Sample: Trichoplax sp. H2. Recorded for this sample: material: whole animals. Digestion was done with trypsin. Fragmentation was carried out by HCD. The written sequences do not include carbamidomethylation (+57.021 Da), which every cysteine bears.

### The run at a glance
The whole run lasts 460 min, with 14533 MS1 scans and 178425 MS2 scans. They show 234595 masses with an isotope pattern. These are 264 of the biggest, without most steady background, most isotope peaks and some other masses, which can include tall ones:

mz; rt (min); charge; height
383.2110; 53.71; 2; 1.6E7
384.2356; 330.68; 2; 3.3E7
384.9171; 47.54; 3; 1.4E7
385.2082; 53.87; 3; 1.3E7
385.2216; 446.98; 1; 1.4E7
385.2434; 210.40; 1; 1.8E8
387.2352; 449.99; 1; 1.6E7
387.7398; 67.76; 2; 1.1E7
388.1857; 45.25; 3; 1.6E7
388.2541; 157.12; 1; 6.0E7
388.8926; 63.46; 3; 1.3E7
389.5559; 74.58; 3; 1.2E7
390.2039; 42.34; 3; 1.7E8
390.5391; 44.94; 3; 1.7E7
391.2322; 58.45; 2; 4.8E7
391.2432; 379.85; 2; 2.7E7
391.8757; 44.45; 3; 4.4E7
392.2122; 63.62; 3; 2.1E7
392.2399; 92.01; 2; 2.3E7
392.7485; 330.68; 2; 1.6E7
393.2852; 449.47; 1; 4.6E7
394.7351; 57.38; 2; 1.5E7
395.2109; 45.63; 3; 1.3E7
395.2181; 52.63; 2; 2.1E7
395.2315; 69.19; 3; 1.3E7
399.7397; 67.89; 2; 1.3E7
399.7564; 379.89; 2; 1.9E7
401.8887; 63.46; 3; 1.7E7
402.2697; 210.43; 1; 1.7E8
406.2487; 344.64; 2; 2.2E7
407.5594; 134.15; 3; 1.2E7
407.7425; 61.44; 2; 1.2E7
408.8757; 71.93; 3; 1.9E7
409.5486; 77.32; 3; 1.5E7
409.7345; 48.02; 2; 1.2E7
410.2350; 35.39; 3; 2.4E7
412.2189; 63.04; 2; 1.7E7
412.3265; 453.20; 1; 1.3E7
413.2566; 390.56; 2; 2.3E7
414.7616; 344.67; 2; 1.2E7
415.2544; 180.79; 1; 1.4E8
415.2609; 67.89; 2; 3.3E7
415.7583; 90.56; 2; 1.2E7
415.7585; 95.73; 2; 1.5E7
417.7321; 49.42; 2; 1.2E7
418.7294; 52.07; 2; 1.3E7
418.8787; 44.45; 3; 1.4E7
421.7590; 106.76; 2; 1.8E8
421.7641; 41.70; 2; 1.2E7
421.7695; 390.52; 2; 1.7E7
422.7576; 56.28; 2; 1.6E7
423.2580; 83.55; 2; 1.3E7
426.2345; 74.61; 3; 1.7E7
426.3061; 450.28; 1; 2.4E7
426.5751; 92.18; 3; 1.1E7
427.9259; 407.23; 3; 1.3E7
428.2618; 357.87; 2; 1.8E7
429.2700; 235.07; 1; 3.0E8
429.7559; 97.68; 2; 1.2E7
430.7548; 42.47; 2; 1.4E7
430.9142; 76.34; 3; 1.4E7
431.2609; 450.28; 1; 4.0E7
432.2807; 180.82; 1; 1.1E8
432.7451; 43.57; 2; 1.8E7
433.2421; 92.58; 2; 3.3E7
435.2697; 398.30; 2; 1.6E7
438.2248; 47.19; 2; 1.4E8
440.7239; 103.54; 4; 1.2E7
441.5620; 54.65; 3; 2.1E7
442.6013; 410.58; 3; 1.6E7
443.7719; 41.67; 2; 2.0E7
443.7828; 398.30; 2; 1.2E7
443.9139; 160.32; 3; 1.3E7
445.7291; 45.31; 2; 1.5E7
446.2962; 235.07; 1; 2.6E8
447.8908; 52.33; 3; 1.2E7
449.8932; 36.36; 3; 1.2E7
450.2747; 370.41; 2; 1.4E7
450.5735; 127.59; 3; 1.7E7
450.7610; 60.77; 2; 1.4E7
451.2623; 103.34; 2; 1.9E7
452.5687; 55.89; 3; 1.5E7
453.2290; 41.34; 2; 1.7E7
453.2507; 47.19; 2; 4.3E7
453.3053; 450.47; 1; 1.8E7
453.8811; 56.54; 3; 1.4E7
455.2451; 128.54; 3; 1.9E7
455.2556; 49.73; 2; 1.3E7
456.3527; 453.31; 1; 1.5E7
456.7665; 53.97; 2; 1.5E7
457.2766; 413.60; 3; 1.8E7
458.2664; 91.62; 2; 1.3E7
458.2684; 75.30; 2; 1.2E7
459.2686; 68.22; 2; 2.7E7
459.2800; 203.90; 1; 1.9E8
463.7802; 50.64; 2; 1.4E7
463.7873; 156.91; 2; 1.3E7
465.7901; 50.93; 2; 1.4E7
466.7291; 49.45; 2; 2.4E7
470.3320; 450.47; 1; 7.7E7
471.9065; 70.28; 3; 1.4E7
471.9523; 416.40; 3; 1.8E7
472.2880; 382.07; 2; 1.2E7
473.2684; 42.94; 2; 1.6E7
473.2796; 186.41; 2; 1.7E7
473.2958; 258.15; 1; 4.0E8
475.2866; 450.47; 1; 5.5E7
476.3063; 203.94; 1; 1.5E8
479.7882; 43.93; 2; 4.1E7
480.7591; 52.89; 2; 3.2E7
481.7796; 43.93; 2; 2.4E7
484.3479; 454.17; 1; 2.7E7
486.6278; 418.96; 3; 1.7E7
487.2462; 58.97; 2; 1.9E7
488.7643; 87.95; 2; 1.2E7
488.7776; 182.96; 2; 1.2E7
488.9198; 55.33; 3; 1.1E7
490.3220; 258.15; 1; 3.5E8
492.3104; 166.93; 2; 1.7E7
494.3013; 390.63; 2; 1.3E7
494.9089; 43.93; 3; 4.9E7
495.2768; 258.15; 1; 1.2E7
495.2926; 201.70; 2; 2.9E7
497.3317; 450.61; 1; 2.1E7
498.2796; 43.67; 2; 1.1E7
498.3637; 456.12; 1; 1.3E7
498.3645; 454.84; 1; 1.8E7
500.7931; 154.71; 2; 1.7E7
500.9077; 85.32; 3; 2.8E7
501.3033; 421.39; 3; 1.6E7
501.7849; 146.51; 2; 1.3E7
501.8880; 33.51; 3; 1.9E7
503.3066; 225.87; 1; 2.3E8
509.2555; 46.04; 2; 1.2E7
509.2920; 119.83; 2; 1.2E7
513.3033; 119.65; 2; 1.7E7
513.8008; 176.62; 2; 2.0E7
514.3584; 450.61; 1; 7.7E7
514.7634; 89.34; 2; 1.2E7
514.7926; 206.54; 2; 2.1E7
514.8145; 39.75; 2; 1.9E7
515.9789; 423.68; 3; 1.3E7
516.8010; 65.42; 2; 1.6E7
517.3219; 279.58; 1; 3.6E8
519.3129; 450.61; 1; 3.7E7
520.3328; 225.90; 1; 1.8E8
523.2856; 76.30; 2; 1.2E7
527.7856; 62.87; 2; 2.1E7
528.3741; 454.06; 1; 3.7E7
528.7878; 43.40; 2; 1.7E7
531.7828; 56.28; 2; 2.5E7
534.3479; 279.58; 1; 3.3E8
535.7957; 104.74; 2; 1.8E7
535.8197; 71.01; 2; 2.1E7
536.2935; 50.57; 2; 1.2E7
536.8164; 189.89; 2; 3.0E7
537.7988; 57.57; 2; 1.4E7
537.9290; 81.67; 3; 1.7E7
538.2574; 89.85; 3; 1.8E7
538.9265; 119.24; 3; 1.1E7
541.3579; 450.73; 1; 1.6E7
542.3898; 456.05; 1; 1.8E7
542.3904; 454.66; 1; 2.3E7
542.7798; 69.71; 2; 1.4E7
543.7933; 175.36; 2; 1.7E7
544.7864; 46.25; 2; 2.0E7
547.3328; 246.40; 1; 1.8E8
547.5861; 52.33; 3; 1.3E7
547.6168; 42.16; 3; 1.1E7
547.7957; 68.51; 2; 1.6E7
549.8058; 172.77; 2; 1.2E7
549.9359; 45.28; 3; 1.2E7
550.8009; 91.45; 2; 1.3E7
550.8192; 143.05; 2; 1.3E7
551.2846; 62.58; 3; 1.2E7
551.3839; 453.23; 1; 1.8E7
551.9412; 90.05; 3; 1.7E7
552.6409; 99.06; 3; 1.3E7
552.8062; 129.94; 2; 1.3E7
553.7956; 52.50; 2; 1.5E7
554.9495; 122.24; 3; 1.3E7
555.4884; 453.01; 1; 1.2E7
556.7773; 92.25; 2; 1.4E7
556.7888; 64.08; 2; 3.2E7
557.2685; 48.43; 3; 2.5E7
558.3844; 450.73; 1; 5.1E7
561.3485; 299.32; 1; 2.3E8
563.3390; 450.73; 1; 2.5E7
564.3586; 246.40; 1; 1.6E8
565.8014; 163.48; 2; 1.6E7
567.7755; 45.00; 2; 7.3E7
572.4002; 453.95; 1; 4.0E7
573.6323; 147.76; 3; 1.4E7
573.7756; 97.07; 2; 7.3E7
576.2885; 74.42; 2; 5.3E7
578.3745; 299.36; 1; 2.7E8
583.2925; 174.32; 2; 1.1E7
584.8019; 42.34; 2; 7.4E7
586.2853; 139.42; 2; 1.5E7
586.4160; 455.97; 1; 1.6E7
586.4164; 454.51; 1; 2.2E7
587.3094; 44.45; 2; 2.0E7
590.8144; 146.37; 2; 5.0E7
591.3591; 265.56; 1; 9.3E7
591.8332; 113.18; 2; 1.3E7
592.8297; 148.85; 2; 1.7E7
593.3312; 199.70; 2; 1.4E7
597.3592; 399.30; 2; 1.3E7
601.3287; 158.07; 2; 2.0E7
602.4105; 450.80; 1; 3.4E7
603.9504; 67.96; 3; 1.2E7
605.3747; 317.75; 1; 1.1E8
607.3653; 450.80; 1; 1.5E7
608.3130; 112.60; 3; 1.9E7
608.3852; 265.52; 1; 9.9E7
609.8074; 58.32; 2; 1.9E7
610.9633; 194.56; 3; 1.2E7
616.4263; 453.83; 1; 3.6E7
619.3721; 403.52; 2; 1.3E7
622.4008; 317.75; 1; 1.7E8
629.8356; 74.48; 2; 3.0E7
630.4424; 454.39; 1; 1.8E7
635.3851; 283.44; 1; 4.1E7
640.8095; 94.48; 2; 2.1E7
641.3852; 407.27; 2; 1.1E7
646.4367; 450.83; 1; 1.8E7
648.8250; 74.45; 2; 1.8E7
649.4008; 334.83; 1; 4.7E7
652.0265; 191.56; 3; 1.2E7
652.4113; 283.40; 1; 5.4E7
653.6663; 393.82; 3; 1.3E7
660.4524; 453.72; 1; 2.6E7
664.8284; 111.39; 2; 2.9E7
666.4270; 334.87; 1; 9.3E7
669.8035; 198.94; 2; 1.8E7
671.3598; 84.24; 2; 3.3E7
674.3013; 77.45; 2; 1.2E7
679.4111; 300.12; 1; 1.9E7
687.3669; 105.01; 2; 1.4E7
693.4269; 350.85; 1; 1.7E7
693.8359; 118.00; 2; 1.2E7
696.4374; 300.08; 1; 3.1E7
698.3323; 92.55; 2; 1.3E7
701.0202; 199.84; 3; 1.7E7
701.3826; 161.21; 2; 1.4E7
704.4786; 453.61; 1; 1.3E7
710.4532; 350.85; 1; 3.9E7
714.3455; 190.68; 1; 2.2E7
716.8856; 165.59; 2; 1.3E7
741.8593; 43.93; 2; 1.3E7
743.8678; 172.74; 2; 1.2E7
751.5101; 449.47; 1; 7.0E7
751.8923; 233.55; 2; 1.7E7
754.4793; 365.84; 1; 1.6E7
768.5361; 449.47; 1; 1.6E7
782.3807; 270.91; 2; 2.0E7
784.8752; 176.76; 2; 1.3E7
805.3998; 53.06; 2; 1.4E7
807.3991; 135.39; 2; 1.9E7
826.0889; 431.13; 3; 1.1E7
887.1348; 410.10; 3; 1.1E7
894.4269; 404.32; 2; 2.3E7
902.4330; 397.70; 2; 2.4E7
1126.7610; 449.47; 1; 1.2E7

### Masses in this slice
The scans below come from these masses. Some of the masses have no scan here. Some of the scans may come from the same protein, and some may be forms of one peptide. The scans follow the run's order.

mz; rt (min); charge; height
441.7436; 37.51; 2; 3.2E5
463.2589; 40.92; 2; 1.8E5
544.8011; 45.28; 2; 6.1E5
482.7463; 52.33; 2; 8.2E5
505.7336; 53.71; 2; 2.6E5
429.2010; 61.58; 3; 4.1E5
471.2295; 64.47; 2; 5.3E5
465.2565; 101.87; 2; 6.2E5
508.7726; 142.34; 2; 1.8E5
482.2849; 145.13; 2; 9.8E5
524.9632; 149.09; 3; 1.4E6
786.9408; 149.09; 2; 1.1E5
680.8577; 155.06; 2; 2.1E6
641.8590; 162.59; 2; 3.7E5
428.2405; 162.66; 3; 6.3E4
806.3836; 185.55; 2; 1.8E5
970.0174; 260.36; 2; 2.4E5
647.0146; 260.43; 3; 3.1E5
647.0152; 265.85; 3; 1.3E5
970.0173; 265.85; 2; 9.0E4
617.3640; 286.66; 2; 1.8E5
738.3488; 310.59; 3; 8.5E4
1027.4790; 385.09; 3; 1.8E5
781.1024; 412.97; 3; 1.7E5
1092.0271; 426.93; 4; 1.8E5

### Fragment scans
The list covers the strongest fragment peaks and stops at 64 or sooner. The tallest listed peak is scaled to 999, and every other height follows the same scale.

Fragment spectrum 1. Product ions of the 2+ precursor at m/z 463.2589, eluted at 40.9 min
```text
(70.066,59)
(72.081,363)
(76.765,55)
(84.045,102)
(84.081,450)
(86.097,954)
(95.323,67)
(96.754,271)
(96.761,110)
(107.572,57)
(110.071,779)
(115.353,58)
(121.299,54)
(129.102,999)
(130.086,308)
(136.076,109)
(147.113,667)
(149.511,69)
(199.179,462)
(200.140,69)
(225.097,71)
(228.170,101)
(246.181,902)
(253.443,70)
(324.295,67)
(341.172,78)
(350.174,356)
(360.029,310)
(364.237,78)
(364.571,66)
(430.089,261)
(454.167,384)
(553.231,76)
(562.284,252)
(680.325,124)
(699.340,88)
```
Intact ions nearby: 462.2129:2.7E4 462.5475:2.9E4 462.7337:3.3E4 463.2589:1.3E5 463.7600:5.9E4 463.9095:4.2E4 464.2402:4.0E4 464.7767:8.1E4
Peaks accounted for: 129.102 y1-18, 86.097 immonium L/I, 246.181 y2, 110.071 immonium H, 147.113 y1, 199.179 a2, 84.081 immonium K-17, 454.167 internal HSND, 72.081 immonium V, 350.174 y6^2, 130.086 y1-17, 562.284 y5, 680.325 b6, 228.170 y2-18, 699.340 y6, 341.172 y6-18^2, 364.237 b3, 225.097 internal HS
Candidate peptides:
1. LLHSNDVK (prob. 95%)

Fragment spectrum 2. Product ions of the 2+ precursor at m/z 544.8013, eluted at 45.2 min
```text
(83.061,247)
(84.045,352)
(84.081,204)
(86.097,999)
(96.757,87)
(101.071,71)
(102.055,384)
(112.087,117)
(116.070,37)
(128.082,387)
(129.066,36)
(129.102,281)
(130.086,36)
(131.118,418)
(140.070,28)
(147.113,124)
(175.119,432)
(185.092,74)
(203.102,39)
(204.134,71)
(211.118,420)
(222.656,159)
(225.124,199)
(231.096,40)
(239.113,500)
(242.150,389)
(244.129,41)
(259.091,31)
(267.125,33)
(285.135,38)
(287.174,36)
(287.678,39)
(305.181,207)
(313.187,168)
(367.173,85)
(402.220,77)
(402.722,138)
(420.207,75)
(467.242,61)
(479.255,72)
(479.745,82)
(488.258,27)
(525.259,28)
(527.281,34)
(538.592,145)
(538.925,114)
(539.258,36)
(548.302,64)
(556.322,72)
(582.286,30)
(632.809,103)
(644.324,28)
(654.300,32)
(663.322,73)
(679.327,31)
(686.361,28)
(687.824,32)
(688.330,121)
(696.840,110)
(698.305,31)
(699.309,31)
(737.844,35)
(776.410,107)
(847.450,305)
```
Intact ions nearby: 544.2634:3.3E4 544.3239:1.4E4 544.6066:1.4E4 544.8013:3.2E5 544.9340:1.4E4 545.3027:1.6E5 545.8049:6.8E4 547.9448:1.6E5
Peaks accounted for: 86.097 immonium L/I, 242.150 b2, 84.045 immonium Q-17, 847.450 y8, 129.102 y1-18, 305.181 y3, 84.081 immonium K-17, 225.124 b2-17, 313.187 b3, 147.113 y1, 776.410 y7, 479.745 y9-17^2, 420.207 y4, 479.255 y9-18^2, 204.134 y2, 101.071 immonium Q, 548.302 y5, 287.174 y3-18, 130.086 y1-17, 488.258 y9^2
Candidate peptides:
1. LQALDKDTGK (prob. 99%)

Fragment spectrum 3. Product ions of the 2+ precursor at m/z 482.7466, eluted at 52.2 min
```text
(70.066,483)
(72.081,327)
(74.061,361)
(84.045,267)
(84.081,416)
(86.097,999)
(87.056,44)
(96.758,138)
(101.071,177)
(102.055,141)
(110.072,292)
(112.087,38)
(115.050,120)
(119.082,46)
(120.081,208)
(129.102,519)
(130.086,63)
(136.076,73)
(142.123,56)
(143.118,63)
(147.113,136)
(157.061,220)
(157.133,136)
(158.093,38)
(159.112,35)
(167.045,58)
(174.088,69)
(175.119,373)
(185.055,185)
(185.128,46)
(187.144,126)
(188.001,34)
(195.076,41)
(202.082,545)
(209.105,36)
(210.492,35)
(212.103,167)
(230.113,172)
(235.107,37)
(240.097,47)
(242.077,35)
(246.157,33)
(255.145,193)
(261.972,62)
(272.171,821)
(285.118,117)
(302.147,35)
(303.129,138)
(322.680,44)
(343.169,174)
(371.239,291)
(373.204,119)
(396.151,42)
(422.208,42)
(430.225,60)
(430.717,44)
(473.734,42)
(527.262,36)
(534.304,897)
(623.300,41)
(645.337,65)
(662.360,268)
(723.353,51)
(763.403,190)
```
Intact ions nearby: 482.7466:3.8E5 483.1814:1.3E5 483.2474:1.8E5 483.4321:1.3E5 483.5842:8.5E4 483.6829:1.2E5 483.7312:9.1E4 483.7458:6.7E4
Peaks accounted for: 534.304 y4, 272.171 y2, 202.082 b2, 70.066 immonium P, 175.119 y1, 74.061 immonium T, 72.081 immonium V, 371.239 y3, 662.360 y5, 84.045 immonium Q-17, 255.145 y2-17, 763.403 y6, 185.055 b2-17, 101.071 immonium Q, 230.113 internal TQ, 212.103 internal TQ-18, 303.129 b3, 373.204 y6-18^2, 285.118 b3-18, 136.076 immonium Y, 174.088 a2, 645.337 y5-17, 430.225 y7-18^2, 87.056 immonium N, 430.717 y7-17^2, 473.734 precursor-18^2, 158.093 y1-17, 112.087 immonium R-17
Candidate peptides:
1. SNTQYVPR (prob. 99%)

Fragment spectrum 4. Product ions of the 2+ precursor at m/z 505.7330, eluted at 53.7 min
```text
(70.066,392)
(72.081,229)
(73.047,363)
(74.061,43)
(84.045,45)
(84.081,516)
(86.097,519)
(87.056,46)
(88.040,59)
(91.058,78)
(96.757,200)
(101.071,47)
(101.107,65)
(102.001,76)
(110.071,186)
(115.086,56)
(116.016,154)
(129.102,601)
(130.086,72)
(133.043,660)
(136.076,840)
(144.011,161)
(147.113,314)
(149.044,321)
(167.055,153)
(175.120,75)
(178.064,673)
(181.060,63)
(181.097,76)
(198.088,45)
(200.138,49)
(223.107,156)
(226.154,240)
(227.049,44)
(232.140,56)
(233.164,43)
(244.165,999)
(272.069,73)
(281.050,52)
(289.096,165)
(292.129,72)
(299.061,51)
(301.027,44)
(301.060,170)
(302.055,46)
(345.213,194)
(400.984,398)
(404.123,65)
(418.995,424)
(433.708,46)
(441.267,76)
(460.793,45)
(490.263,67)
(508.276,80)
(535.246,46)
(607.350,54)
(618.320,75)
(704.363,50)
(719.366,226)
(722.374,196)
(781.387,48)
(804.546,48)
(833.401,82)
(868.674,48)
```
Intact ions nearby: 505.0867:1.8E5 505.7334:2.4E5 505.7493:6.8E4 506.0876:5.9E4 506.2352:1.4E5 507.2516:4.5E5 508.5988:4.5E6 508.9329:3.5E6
Peaks accounted for: 244.165 y2, 136.076 immonium Y, 133.043 a1, 129.102 y1-18, 84.081 immonium K-17, 70.066 immonium P, 147.113 y1, 226.154 y2-18, 72.081 immonium V, 722.374 y6, 345.213 y3, 289.096 b2, 833.401 y7-17, 508.276 y4, 272.069 b2-17, 130.086 y1-17, 490.263 y4-18, 404.123 b3, 101.107 immonium K, 88.040 immonium D, 607.350 y5, 704.363 y6-18, 101.071 immonium Q, 84.045 immonium Q-17, 74.061 immonium T
Candidate peptides:
1. CQDVYTPK (prob. 99%)

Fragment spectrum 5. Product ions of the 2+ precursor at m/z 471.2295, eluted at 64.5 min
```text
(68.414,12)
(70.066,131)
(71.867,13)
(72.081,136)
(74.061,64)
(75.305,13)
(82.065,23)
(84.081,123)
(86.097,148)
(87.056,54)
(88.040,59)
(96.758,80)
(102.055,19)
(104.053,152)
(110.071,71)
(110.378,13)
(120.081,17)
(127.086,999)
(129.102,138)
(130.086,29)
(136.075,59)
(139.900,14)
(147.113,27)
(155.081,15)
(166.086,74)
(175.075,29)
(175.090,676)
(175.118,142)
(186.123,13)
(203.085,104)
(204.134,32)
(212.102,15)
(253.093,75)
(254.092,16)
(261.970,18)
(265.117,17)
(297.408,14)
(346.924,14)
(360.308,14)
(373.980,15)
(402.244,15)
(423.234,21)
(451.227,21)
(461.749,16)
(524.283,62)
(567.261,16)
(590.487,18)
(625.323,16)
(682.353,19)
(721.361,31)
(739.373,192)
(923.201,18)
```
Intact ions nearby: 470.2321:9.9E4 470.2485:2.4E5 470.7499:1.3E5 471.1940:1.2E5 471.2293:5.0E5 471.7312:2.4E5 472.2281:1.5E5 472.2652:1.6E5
Peaks accounted for: 175.090 a2, 739.373 y7, 104.053 immonium M, 175.118 y1, 203.085 b2, 74.061 immonium T, 524.283 y4, 721.361 y7-18, 423.234 y3, 682.353 y6, 120.081 immonium F, 625.323 y5
Candidate peptides:
1. AMGGTTTFR (prob. 99%)

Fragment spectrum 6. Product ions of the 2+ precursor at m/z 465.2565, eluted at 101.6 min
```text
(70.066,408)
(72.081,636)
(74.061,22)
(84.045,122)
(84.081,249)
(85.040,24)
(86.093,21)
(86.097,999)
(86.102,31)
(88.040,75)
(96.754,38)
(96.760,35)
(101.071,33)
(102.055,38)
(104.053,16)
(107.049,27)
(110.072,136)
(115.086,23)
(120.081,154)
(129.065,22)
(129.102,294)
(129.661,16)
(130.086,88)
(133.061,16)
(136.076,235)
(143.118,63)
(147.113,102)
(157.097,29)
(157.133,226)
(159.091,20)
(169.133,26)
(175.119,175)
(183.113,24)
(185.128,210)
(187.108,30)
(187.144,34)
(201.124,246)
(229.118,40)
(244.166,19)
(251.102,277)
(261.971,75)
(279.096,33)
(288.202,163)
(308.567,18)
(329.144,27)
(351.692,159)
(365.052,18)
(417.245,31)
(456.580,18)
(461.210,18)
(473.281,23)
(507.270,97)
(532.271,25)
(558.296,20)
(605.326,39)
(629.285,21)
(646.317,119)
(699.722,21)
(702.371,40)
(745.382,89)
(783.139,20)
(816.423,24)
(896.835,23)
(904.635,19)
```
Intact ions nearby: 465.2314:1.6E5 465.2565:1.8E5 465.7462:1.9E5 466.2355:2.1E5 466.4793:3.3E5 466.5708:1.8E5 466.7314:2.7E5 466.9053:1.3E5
Peaks accounted for: 86.097 immonium L/I, 72.081 immonium V, 157.133 a2, 185.128 b2, 175.119 y1, 288.202 y2, 84.045 immonium E-18, 646.317 y5, 745.382 y6, 88.040 immonium D, 102.055 immonium E, 417.245 y3, 329.144 internal VND, 532.271 y4, 816.423 y7, 629.285 y5-17
Candidate peptides:
1. LAVNDELR (prob. 99%)

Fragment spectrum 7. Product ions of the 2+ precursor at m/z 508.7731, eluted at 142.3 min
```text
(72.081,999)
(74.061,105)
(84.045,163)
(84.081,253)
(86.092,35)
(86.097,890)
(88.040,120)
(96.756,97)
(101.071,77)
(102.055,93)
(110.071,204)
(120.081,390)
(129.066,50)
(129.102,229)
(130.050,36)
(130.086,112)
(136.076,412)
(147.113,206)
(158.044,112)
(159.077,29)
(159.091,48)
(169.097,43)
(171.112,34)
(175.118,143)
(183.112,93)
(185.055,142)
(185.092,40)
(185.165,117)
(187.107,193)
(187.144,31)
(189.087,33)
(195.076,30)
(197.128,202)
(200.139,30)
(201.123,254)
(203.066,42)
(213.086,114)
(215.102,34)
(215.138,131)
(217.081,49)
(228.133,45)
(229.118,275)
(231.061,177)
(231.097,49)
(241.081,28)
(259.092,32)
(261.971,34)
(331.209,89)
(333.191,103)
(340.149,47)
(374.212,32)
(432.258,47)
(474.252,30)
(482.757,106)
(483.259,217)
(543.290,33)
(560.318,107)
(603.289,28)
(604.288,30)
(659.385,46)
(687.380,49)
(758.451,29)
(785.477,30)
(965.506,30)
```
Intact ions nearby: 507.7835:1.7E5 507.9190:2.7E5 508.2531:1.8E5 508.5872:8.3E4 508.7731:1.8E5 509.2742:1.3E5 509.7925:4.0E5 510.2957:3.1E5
Peaks accounted for: 72.081 immonium V, 84.081 immonium K-17, 129.102 y1-18, 147.113 y1, 84.045 immonium E-18, 130.086 y1-17, 560.318 y4, 333.191 y2, 102.055 a1, 101.071 immonium Q, 231.097 a2, 159.091 immonium W, 340.149 b3-18, 432.258 y3, 659.385 y5, 543.290 y4-17, 259.092 b2, 758.451 y6, 241.081 b2-18
Candidate peptides:
1. EEVVQVWK (prob. 99%)

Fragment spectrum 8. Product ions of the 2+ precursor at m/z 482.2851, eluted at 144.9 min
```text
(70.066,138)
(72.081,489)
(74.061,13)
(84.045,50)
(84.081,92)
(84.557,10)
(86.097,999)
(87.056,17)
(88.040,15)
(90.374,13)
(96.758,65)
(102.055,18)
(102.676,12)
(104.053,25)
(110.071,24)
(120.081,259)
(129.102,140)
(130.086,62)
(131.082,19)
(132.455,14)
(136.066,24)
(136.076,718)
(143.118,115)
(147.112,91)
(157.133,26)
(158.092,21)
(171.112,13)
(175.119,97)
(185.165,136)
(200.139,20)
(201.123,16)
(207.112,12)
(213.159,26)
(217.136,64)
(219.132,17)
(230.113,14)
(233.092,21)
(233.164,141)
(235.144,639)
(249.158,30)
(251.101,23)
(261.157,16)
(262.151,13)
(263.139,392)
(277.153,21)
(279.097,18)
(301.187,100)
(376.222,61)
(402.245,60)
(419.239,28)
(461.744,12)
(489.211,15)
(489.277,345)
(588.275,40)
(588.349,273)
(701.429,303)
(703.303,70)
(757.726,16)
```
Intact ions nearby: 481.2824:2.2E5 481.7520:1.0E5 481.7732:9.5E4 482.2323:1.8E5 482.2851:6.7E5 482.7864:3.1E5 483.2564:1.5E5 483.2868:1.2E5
Peaks accounted for: 86.097 immonium L/I, 136.076 immonium Y, 235.144 a2, 72.081 immonium V, 263.139 b2, 489.277 y5, 701.429 y7, 588.349 y6, 185.165 internal LV-28, 143.118 internal GL-28, 175.119 y1, 376.222 b3, 402.245 y4, 249.158 internal YL-28, 213.159 internal LV, 277.153 internal YL, 158.092 y1-17, 171.112 internal GL
Candidate peptides:
1. VYLVSGGLR (prob. 98%)

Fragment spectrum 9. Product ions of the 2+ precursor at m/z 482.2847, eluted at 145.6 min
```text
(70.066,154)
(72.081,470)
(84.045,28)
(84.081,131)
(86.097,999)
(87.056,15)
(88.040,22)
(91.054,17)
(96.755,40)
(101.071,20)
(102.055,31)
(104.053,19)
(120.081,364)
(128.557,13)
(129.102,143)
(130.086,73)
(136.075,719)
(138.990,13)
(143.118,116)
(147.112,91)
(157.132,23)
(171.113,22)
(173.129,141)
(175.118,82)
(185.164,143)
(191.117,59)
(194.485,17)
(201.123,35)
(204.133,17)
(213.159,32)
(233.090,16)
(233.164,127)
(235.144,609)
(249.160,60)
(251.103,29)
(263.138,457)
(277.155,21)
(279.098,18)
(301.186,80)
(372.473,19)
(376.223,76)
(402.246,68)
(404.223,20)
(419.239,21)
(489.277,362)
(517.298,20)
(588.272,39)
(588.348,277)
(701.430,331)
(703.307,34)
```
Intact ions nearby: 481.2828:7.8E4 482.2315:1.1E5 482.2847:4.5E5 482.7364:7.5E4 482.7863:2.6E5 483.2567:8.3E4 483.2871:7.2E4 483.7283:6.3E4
Same precursor as scan 8. Recurring here: that scan's b2, b3, y1, y4, y5, y6 and y7.
Peaks accounted for: 86.097 immonium L/I, 136.075 immonium Y, 235.144 a2, 72.081 immonium V, 263.138 b2, 489.277 y5, 701.430 y7, 588.348 y6, 185.164 internal LV-28, 143.118 internal GL-28, 175.118 y1, 376.223 b3, 402.246 y4, 249.160 internal YL-28, 213.159 internal LV, 171.113 internal GL, 277.155 internal YL
Candidate peptides:
1. VYLVSGGLR (prob. 99%)

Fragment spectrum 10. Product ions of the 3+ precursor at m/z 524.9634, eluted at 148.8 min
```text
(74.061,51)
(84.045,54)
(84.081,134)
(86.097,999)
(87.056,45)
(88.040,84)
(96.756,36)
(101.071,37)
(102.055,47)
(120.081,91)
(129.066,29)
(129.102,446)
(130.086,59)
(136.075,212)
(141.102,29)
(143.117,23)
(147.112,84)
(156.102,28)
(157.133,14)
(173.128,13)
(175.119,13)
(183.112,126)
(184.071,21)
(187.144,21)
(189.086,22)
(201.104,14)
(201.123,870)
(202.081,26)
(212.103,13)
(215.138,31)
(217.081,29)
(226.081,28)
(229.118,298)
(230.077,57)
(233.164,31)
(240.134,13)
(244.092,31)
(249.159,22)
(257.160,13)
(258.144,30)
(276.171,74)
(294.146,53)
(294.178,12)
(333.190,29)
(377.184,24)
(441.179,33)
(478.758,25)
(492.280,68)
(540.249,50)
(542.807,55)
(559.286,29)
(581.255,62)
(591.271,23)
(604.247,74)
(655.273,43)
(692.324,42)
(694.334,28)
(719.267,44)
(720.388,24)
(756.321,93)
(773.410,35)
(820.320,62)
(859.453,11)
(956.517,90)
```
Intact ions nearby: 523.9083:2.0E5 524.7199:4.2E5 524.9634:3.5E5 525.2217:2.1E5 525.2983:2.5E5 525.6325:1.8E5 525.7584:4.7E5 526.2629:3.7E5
Peaks accounted for: 86.097 immonium L/I, 201.123 a2, 129.102 y1-18, 229.118 b2, 84.081 immonium K-17, 120.081 immonium F, 956.517 b8, 88.040 immonium D, 147.112 y1, 276.171 internal FK, 130.086 y1-17, 542.807 y9^2, 84.045 immonium Q-17, 74.061 y1^2, 87.056 immonium N, 101.071 immonium Q, 215.138 internal TL, 258.144 y2-17, 478.758 b8^2, 187.144 internal TL-28, 257.160 y2-18, 212.103 internal PN, 859.453 y7
Candidate peptides:
1. LDIFKPNQQTLQK (prob. 90%)
Probably mixed in: DLTDYM(ox)M(ox)K, charge 2, m/z 524.72; its peaks: 294.146 y2, 441.179 y3, 604.247 y4, 719.267 y5, 820.320 y6

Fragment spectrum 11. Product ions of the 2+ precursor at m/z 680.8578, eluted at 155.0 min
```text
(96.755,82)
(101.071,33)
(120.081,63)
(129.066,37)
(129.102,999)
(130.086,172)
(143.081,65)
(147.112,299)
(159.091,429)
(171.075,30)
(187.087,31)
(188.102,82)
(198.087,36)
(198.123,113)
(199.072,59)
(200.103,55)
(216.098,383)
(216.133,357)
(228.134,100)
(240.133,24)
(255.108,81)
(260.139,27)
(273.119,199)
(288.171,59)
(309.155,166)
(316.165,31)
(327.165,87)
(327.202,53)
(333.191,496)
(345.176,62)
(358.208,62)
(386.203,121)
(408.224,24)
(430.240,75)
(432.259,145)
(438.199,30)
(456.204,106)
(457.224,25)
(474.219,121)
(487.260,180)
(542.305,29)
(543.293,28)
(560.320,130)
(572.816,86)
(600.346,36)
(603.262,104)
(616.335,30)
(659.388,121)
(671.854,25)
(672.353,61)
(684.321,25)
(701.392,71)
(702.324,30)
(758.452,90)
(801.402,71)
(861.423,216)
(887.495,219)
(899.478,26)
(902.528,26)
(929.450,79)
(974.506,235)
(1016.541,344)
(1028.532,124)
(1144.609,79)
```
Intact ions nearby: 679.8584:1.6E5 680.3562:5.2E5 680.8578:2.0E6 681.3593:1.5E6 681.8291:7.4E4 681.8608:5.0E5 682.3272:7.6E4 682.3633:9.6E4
Compared with scan 7, this peptide measures about 344.17 Da heavier. The peaks in common include scan 7's y1, y2, y3, y4, y5 and y6. Shifted by that mass: scan 7's b2 to 603.262 (b5 here).
Peaks accounted for: 129.102 y1-18, 333.191 y2, 159.091 immonium W, 216.133 internal SK, 1016.541 y8, 147.112 y1, 887.495 y7, 130.086 y1-17, 432.259 y3, 560.320 y4, 1028.532 b9, 474.219 b4, 659.388 y5, 198.123 internal SK-18, 456.204 b4-18, 603.262 b5, 228.134 internal VQ, 758.452 y6, 327.165 b3-18, 572.816 y9^2, 929.450 b8, 801.402 b7, 345.176 b3, 672.353 precursor-17^2, 199.072 b2-18, 327.202 internal VVQ, 101.071 immonium Q, 316.165 y2-17, 702.324 b6, 616.335 y10^2, 542.305 y4-18, 543.293 y4-17, 684.321 b6-18, 671.854 precursor-18^2
Candidate peptides:
1. (ac)-SSKEEVVQVWK (prob. 99%)

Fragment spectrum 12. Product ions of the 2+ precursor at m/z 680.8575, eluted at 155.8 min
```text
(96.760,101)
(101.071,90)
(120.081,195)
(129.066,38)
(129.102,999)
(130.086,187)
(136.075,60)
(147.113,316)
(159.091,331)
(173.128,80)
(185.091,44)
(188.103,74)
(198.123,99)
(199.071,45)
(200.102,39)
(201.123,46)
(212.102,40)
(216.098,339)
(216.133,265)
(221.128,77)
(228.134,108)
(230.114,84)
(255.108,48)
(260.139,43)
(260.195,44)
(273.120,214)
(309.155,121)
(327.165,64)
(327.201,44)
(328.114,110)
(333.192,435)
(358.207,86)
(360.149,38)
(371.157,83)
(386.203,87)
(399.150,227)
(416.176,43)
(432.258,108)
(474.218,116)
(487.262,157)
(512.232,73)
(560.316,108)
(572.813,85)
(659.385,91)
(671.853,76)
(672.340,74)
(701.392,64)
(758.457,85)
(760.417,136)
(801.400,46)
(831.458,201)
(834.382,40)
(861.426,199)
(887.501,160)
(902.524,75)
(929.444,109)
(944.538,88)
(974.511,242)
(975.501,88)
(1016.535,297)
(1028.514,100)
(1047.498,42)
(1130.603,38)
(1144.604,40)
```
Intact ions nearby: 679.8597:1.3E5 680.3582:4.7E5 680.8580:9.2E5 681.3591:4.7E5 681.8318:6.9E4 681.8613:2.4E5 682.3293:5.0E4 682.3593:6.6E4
The same precursor as scan 11. Shared peaks include that scan's y2, y3, y4, y5, y6, y7, y8 and y9^2.
Peaks accounted for: 129.102 y1-18, 333.192 y2, 159.091 immonium W, 147.113 y1, 1016.535 y8, 130.086 y1-17, 887.501 y7, 474.218 b4, 929.444 b8, 432.258 y3, 560.316 y4, 1028.514 b9, 659.385 y5, 101.071 immonium Q, 758.457 y6, 572.813 y9^2, 671.853 precursor-18^2, 672.340 precursor-17^2, 327.165 b3-18, 801.400 b7, 199.071 b2-18, 327.201 internal VVQ
Candidate peptides:
1. (ac)-SSKEEVVQVWK (prob. 99%)

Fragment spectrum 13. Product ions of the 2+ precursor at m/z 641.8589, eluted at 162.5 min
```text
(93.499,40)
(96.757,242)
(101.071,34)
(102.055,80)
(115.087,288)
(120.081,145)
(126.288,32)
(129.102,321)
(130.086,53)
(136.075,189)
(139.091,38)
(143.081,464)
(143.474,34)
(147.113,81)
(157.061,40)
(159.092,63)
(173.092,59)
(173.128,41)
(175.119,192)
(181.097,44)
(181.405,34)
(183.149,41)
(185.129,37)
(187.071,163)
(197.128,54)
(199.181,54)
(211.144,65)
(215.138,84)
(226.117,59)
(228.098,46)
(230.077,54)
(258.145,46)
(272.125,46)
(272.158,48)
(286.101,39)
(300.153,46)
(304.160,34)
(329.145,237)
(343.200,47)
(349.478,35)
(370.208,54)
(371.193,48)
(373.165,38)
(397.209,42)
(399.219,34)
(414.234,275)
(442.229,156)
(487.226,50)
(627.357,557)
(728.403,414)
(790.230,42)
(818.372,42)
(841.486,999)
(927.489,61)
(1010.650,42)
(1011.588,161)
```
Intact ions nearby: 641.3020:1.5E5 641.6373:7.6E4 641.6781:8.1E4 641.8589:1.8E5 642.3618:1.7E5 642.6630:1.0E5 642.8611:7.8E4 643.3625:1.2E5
Peaks accounted for: 841.486 y7, 627.357 y5, 143.081 b2, 728.403 y6, 115.087 a2, 414.234 a5, 329.145 b4, 175.119 y1, 187.071 internal EG, 1011.588 y9, 442.229 b5, 215.138 internal LT, 102.055 immonium E, 226.117 internal PQ, 197.128 internal LT-18, 371.193 internal AEGI, 300.153 internal EGI, 272.125 b3, 101.071 immonium Q
Candidate peptides:
1. AAEGILTPQLNR (prob. 99%)

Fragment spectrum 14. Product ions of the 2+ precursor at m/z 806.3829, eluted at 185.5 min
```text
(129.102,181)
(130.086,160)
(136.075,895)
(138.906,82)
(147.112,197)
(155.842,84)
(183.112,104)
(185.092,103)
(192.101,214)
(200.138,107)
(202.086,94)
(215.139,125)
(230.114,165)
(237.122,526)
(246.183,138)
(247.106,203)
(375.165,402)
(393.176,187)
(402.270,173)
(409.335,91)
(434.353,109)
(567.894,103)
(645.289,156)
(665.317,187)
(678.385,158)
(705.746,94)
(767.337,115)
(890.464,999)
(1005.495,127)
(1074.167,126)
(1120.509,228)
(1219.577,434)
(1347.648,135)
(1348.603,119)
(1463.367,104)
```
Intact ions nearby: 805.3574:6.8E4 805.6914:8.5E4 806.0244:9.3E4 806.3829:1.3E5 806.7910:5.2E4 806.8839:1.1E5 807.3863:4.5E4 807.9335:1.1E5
Peaks accounted for: 890.464 y8, 136.075 immonium Y, 237.122 a2, 1219.577 y11, 375.165 b3-18, 1120.509 y10, 247.106 b2-18, 147.112 y1, 393.176 b3, 665.317 y12-18^2, 129.102 y1-18, 402.270 y4, 230.114 internal TQ, 130.086 y1-17, 678.385 y6, 645.289 internal PDFEGV, 246.183 y2, 1347.648 y12, 1005.495 y9
Candidate peptides:
1. YTQVDDPDFEGVVK (prob. 99%)

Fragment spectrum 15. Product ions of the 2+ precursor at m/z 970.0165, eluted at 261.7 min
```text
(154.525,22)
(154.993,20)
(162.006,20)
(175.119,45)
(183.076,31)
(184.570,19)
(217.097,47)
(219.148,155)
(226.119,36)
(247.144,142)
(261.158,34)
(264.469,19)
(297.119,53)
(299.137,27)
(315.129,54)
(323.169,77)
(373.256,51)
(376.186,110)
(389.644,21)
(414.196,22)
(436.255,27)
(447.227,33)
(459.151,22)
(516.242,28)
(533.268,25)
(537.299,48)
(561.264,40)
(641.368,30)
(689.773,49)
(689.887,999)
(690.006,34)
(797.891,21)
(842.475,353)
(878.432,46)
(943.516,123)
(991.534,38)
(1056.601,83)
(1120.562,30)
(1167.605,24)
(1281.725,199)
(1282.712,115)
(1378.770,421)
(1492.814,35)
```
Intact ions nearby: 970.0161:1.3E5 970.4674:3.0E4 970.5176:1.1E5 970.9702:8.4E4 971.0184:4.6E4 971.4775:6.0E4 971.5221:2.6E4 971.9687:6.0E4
Peaks accounted for: 689.887 y13^2, 1378.770 y13, 842.475 y8, 1281.725 y12, 219.148 a2, 247.144 b2, 943.516 y9, 376.186 b3, 1056.601 y10, 323.169 internal PPQ, 315.129 internal EAN, 297.119 internal EAN-18, 373.256 y3, 537.299 internal PPQLT, 175.119 y1, 561.264 b5, 226.119 internal PQ, 1492.814 y14, 447.227 b4, 641.368 y12^2, 436.255 internal PPQL, 533.268 a5, 414.196 internal VEAN
Candidate peptides:
1. FVEANPPQLTPGLSDVVR (prob. 99%)

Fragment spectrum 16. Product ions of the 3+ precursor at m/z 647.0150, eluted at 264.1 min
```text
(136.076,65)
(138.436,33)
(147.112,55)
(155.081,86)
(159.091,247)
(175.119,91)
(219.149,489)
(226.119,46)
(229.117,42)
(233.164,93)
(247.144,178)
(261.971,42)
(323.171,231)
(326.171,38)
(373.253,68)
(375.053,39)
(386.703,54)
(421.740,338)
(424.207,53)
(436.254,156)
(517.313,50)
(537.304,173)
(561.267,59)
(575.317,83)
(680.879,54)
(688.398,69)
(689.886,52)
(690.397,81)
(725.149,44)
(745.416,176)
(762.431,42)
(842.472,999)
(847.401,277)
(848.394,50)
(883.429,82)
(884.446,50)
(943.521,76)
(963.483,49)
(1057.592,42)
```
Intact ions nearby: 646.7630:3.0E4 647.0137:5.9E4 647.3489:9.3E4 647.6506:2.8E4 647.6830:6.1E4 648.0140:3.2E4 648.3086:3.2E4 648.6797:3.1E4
The same neutral mass as scan 15, at another charge, but 2 min later. Recurring here: scan 15's b2, b5, y1, y3, y8, y9 and y13^2.
Peaks accounted for: 842.472 y8, 219.149 a2, 421.740 y8^2, 323.171 internal PPQ, 247.144 b2, 745.416 y7, 537.304 internal PPQLT, 436.254 internal PPQL, 175.119 y1, 155.081 internal PG, 575.317 y5, 883.429 b8, 943.521 y9, 688.398 y6, 373.253 y3, 561.267 b5, 680.879 y13-18^2, 689.886 y13^2, 226.119 internal PQ, 229.117 internal VE
Candidate peptides:
1. FVEANPPQLTPGLSDVVR (prob. 99%)

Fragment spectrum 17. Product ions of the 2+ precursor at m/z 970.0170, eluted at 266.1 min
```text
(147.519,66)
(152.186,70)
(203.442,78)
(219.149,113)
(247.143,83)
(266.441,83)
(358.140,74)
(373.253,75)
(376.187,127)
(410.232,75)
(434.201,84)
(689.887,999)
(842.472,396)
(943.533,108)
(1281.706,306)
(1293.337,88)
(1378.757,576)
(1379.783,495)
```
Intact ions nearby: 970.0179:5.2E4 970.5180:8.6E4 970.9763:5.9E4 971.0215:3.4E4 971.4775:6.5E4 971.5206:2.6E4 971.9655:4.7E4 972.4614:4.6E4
The same precursor as scan 15, but 4 min later. Recurring here: that scan's b2, b3, y3, y8, y9, y12, y13 and y13^2.
Peaks accounted for: 689.887 y13^2, 1378.757 y13, 842.472 y8, 1281.706 y12, 376.187 b3, 219.149 a2, 943.533 y9, 247.143 b2, 373.253 y3
Candidate peptides:
1. FVEANPPQLTPGLSDVVR (prob. 90%)

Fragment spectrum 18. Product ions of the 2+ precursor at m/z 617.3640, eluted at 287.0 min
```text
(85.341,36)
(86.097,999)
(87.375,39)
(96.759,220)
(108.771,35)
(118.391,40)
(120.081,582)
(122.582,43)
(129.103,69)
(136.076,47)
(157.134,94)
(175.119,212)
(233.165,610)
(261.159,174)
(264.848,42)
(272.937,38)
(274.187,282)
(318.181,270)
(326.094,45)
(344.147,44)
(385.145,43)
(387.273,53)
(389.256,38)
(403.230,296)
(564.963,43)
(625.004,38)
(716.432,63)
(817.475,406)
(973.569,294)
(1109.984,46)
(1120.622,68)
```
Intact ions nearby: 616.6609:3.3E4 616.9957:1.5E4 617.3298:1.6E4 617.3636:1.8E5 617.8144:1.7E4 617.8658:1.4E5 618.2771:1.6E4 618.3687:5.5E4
Peaks accounted for: none made
Candidate peptides: not identified

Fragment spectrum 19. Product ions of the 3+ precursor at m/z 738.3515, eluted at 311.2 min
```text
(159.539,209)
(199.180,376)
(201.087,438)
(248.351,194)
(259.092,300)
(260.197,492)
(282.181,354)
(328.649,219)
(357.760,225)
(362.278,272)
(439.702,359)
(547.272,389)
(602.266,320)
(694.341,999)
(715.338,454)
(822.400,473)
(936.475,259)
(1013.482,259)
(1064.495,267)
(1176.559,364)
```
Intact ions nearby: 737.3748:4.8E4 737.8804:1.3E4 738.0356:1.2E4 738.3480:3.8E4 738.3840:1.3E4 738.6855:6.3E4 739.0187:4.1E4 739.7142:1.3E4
Peaks accounted for: none made
Candidate peptides: no confident match

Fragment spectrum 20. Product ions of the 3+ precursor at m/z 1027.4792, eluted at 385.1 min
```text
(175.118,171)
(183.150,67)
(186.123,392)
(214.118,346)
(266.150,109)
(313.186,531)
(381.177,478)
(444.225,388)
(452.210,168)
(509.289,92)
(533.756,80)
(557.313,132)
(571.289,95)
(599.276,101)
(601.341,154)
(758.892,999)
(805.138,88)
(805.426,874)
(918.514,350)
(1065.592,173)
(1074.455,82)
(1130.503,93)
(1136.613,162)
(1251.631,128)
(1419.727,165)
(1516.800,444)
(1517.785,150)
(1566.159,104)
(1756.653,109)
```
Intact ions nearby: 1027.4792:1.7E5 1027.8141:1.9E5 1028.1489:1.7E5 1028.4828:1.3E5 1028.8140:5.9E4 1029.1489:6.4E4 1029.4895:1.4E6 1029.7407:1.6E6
Peaks accounted for: 758.892 y15^2, 805.426 y8, 313.186 b3, 381.177 internal PPAD, 1516.800 y15, 186.123 a2, 444.225 b4, 918.514 y9, 214.118 b2, 1065.592 y10, 175.118 y1, 452.210 internal PPADA, 1419.727 y14, 1136.613 y11, 601.341 y6, 557.313 b5, 1251.631 y12, 266.150 internal PPA, 599.276 internal PPADAF
Candidate peptides:
1. NVVMIGDGATDMEACPPADAFIGFGGNVVR (prob. 90%)

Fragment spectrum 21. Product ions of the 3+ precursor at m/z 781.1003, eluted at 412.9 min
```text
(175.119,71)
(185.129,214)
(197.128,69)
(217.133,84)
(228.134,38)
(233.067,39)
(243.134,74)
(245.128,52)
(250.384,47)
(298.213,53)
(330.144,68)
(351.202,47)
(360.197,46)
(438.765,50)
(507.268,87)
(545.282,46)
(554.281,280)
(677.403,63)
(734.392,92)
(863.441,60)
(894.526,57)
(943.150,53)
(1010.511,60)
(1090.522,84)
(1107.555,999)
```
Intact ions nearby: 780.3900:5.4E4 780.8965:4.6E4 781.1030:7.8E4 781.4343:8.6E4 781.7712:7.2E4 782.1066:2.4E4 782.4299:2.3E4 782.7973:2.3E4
Peaks accounted for: 1107.555 y9, 554.281 y9^2, 185.129 b2, 734.392 y6, 507.268 y4, 1090.522 y9-17, 217.133 internal PF-28, 243.134 internal IE, 175.119 y1, 197.128 internal PV, 863.441 y7, 1010.511 y8, 894.526 b9, 298.213 b3, 245.128 internal PF, 545.282 y9-18^2, 360.197 y3, 228.134 internal LN
Candidate peptides:
1. AIIEPVATVLNIPFENIFANR (prob. 99%)

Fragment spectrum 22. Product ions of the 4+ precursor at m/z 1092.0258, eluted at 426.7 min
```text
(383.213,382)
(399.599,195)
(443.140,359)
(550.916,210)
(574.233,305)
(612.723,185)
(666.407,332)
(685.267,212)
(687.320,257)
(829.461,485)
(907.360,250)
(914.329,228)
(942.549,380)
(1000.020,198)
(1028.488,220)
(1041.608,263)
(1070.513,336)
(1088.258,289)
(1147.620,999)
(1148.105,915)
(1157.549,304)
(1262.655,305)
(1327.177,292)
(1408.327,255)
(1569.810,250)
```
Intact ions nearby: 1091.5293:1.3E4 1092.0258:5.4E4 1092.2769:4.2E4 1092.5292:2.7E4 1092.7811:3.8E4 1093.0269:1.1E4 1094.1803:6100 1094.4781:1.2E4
Peaks accounted for: 1147.620 y21^2, 829.461 y7, 383.213 y3, 942.549 y8, 443.140 internal PDDD, 666.407 y6, 574.233 b5, 1157.549 b10, 1041.608 y9, 687.320 b6, 1569.810 y14, 1028.488 b9, 685.267 internal PDDDLE
Candidate peptides:
1. QAQDMILDLEPDDDLEDNPAQSEVIEQAAEVLYGLIHAR isolated at M+1 (prob. 45%)
2. QAQDMILDLEPDDDLEDNPAQSEVIEQ(deam)AAEVLYGLIHAR (prob. 20%)
3. QAQDMILDLEPDDDLEDN(deam)PAQSEVIEQAAEVLYGLIHAR (prob. 15%)
4. QAQDMILDLEPDDDLEDNPAQ(deam)SEVIEQAAEVLYGLIHAR (prob. 10%)

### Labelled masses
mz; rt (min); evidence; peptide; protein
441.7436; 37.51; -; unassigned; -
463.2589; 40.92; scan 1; LLHSNDVK; PDZ domain-containing protein (B3RST2)
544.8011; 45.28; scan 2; LQALDKDTGK; Uncharacterized protein (B3RT39)
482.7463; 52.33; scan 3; SNTQYVPR; Casein kinase II subunit beta (B3RP36)
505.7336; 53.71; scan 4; CQDVYTPK; Casein kinase II subunit beta (B3RP36)
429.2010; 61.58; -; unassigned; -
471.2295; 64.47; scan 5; AMGGTTTFR; Phosphoserine phosphatase (B3RK08)
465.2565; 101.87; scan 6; LAVNDELR; Uncharacterized protein (B3RT39)
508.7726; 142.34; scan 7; EEVVQVWK; Phosphoserine phosphatase (B3RK08)
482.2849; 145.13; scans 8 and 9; VYLVSGGLR; Phosphoserine phosphatase (B3RK08)
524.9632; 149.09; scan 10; LDIFKPNQQTLQK; Phosphoserine phosphatase (B3RK08)
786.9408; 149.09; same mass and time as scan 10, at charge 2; LDIFKPNQQTLQK; Phosphoserine phosphatase (B3RK08)
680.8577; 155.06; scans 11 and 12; (ac)-SSKEEVVQVWK; Phosphoserine phosphatase (B3RK08)
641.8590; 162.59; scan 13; AAEGILTPQLNR; PDZ domain-containing protein (B3RST2)
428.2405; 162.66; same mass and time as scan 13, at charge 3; AAEGILTPQLNR; PDZ domain-containing protein (B3RST2)
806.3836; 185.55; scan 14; YTQVDDPDFEGVVK; PDZ domain-containing protein (B3RST2)
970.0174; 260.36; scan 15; FVEANPPQLTPGLSDVVR; Phosphoserine phosphatase (B3RK08)
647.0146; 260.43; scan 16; FVEANPPQLTPGLSDVVR; Phosphoserine phosphatase (B3RK08)
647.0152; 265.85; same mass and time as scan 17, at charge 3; FVEANPPQLTPGLSDVVR; Phosphoserine phosphatase (B3RK08)
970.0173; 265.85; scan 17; FVEANPPQLTPGLSDVVR; Phosphoserine phosphatase (B3RK08)
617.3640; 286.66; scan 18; unassigned; -
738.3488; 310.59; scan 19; unassigned; -
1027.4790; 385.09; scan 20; NVVMIGDGATDMEACPPADAFIGFGGNVVR; Phosphoserine phosphatase (B3RK08)
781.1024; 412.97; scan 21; AIIEPVATVLNIPFENIFANR; Phosphoserine phosphatase (B3RK08)
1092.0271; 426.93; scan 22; QAQDMILDLEPDDDLEDNPAQSEVIEQAAEVLYGLIHAR isolated at M+1 (uncertain); Casein kinase II subunit beta (B3RP36)

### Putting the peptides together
- Scans 1, 13 and 14: 3 peptides of PDZ domain-containing protein (TRIADDRAFT_54719, B3RST2, Trichoplax adhaerens). These scans cover residues 233-244, 648-661 and 719-726 of its 743 residues.
- Scans 2 and 6: 2 peptides of Uncharacterized protein (TRIADDRAFT_22811, B3RT39, Trichoplax adhaerens). These scans cover residues 84-91 and 249-258 of its 319 residues.
- Scans 3, 4 and 22: 3 peptides of Casein kinase II subunit beta (TRIADDRAFT_6279, B3RP36, Trichoplax adhaerens). These scans cover residues 48-86, 140-147 and 179-186 of its 209 residues.
- Scans 5, 7, 8, 9, 10, 11, 12, 15, 16, 17, 20 and 21: 8 peptides of Phosphoserine phosphatase (TRIADDRAFT_49601, B3RK08, Trichoplax adhaerens). These scans cover residues 2-12, 51-59, 66-96, 105-134 and 173-202 of its 226 residues.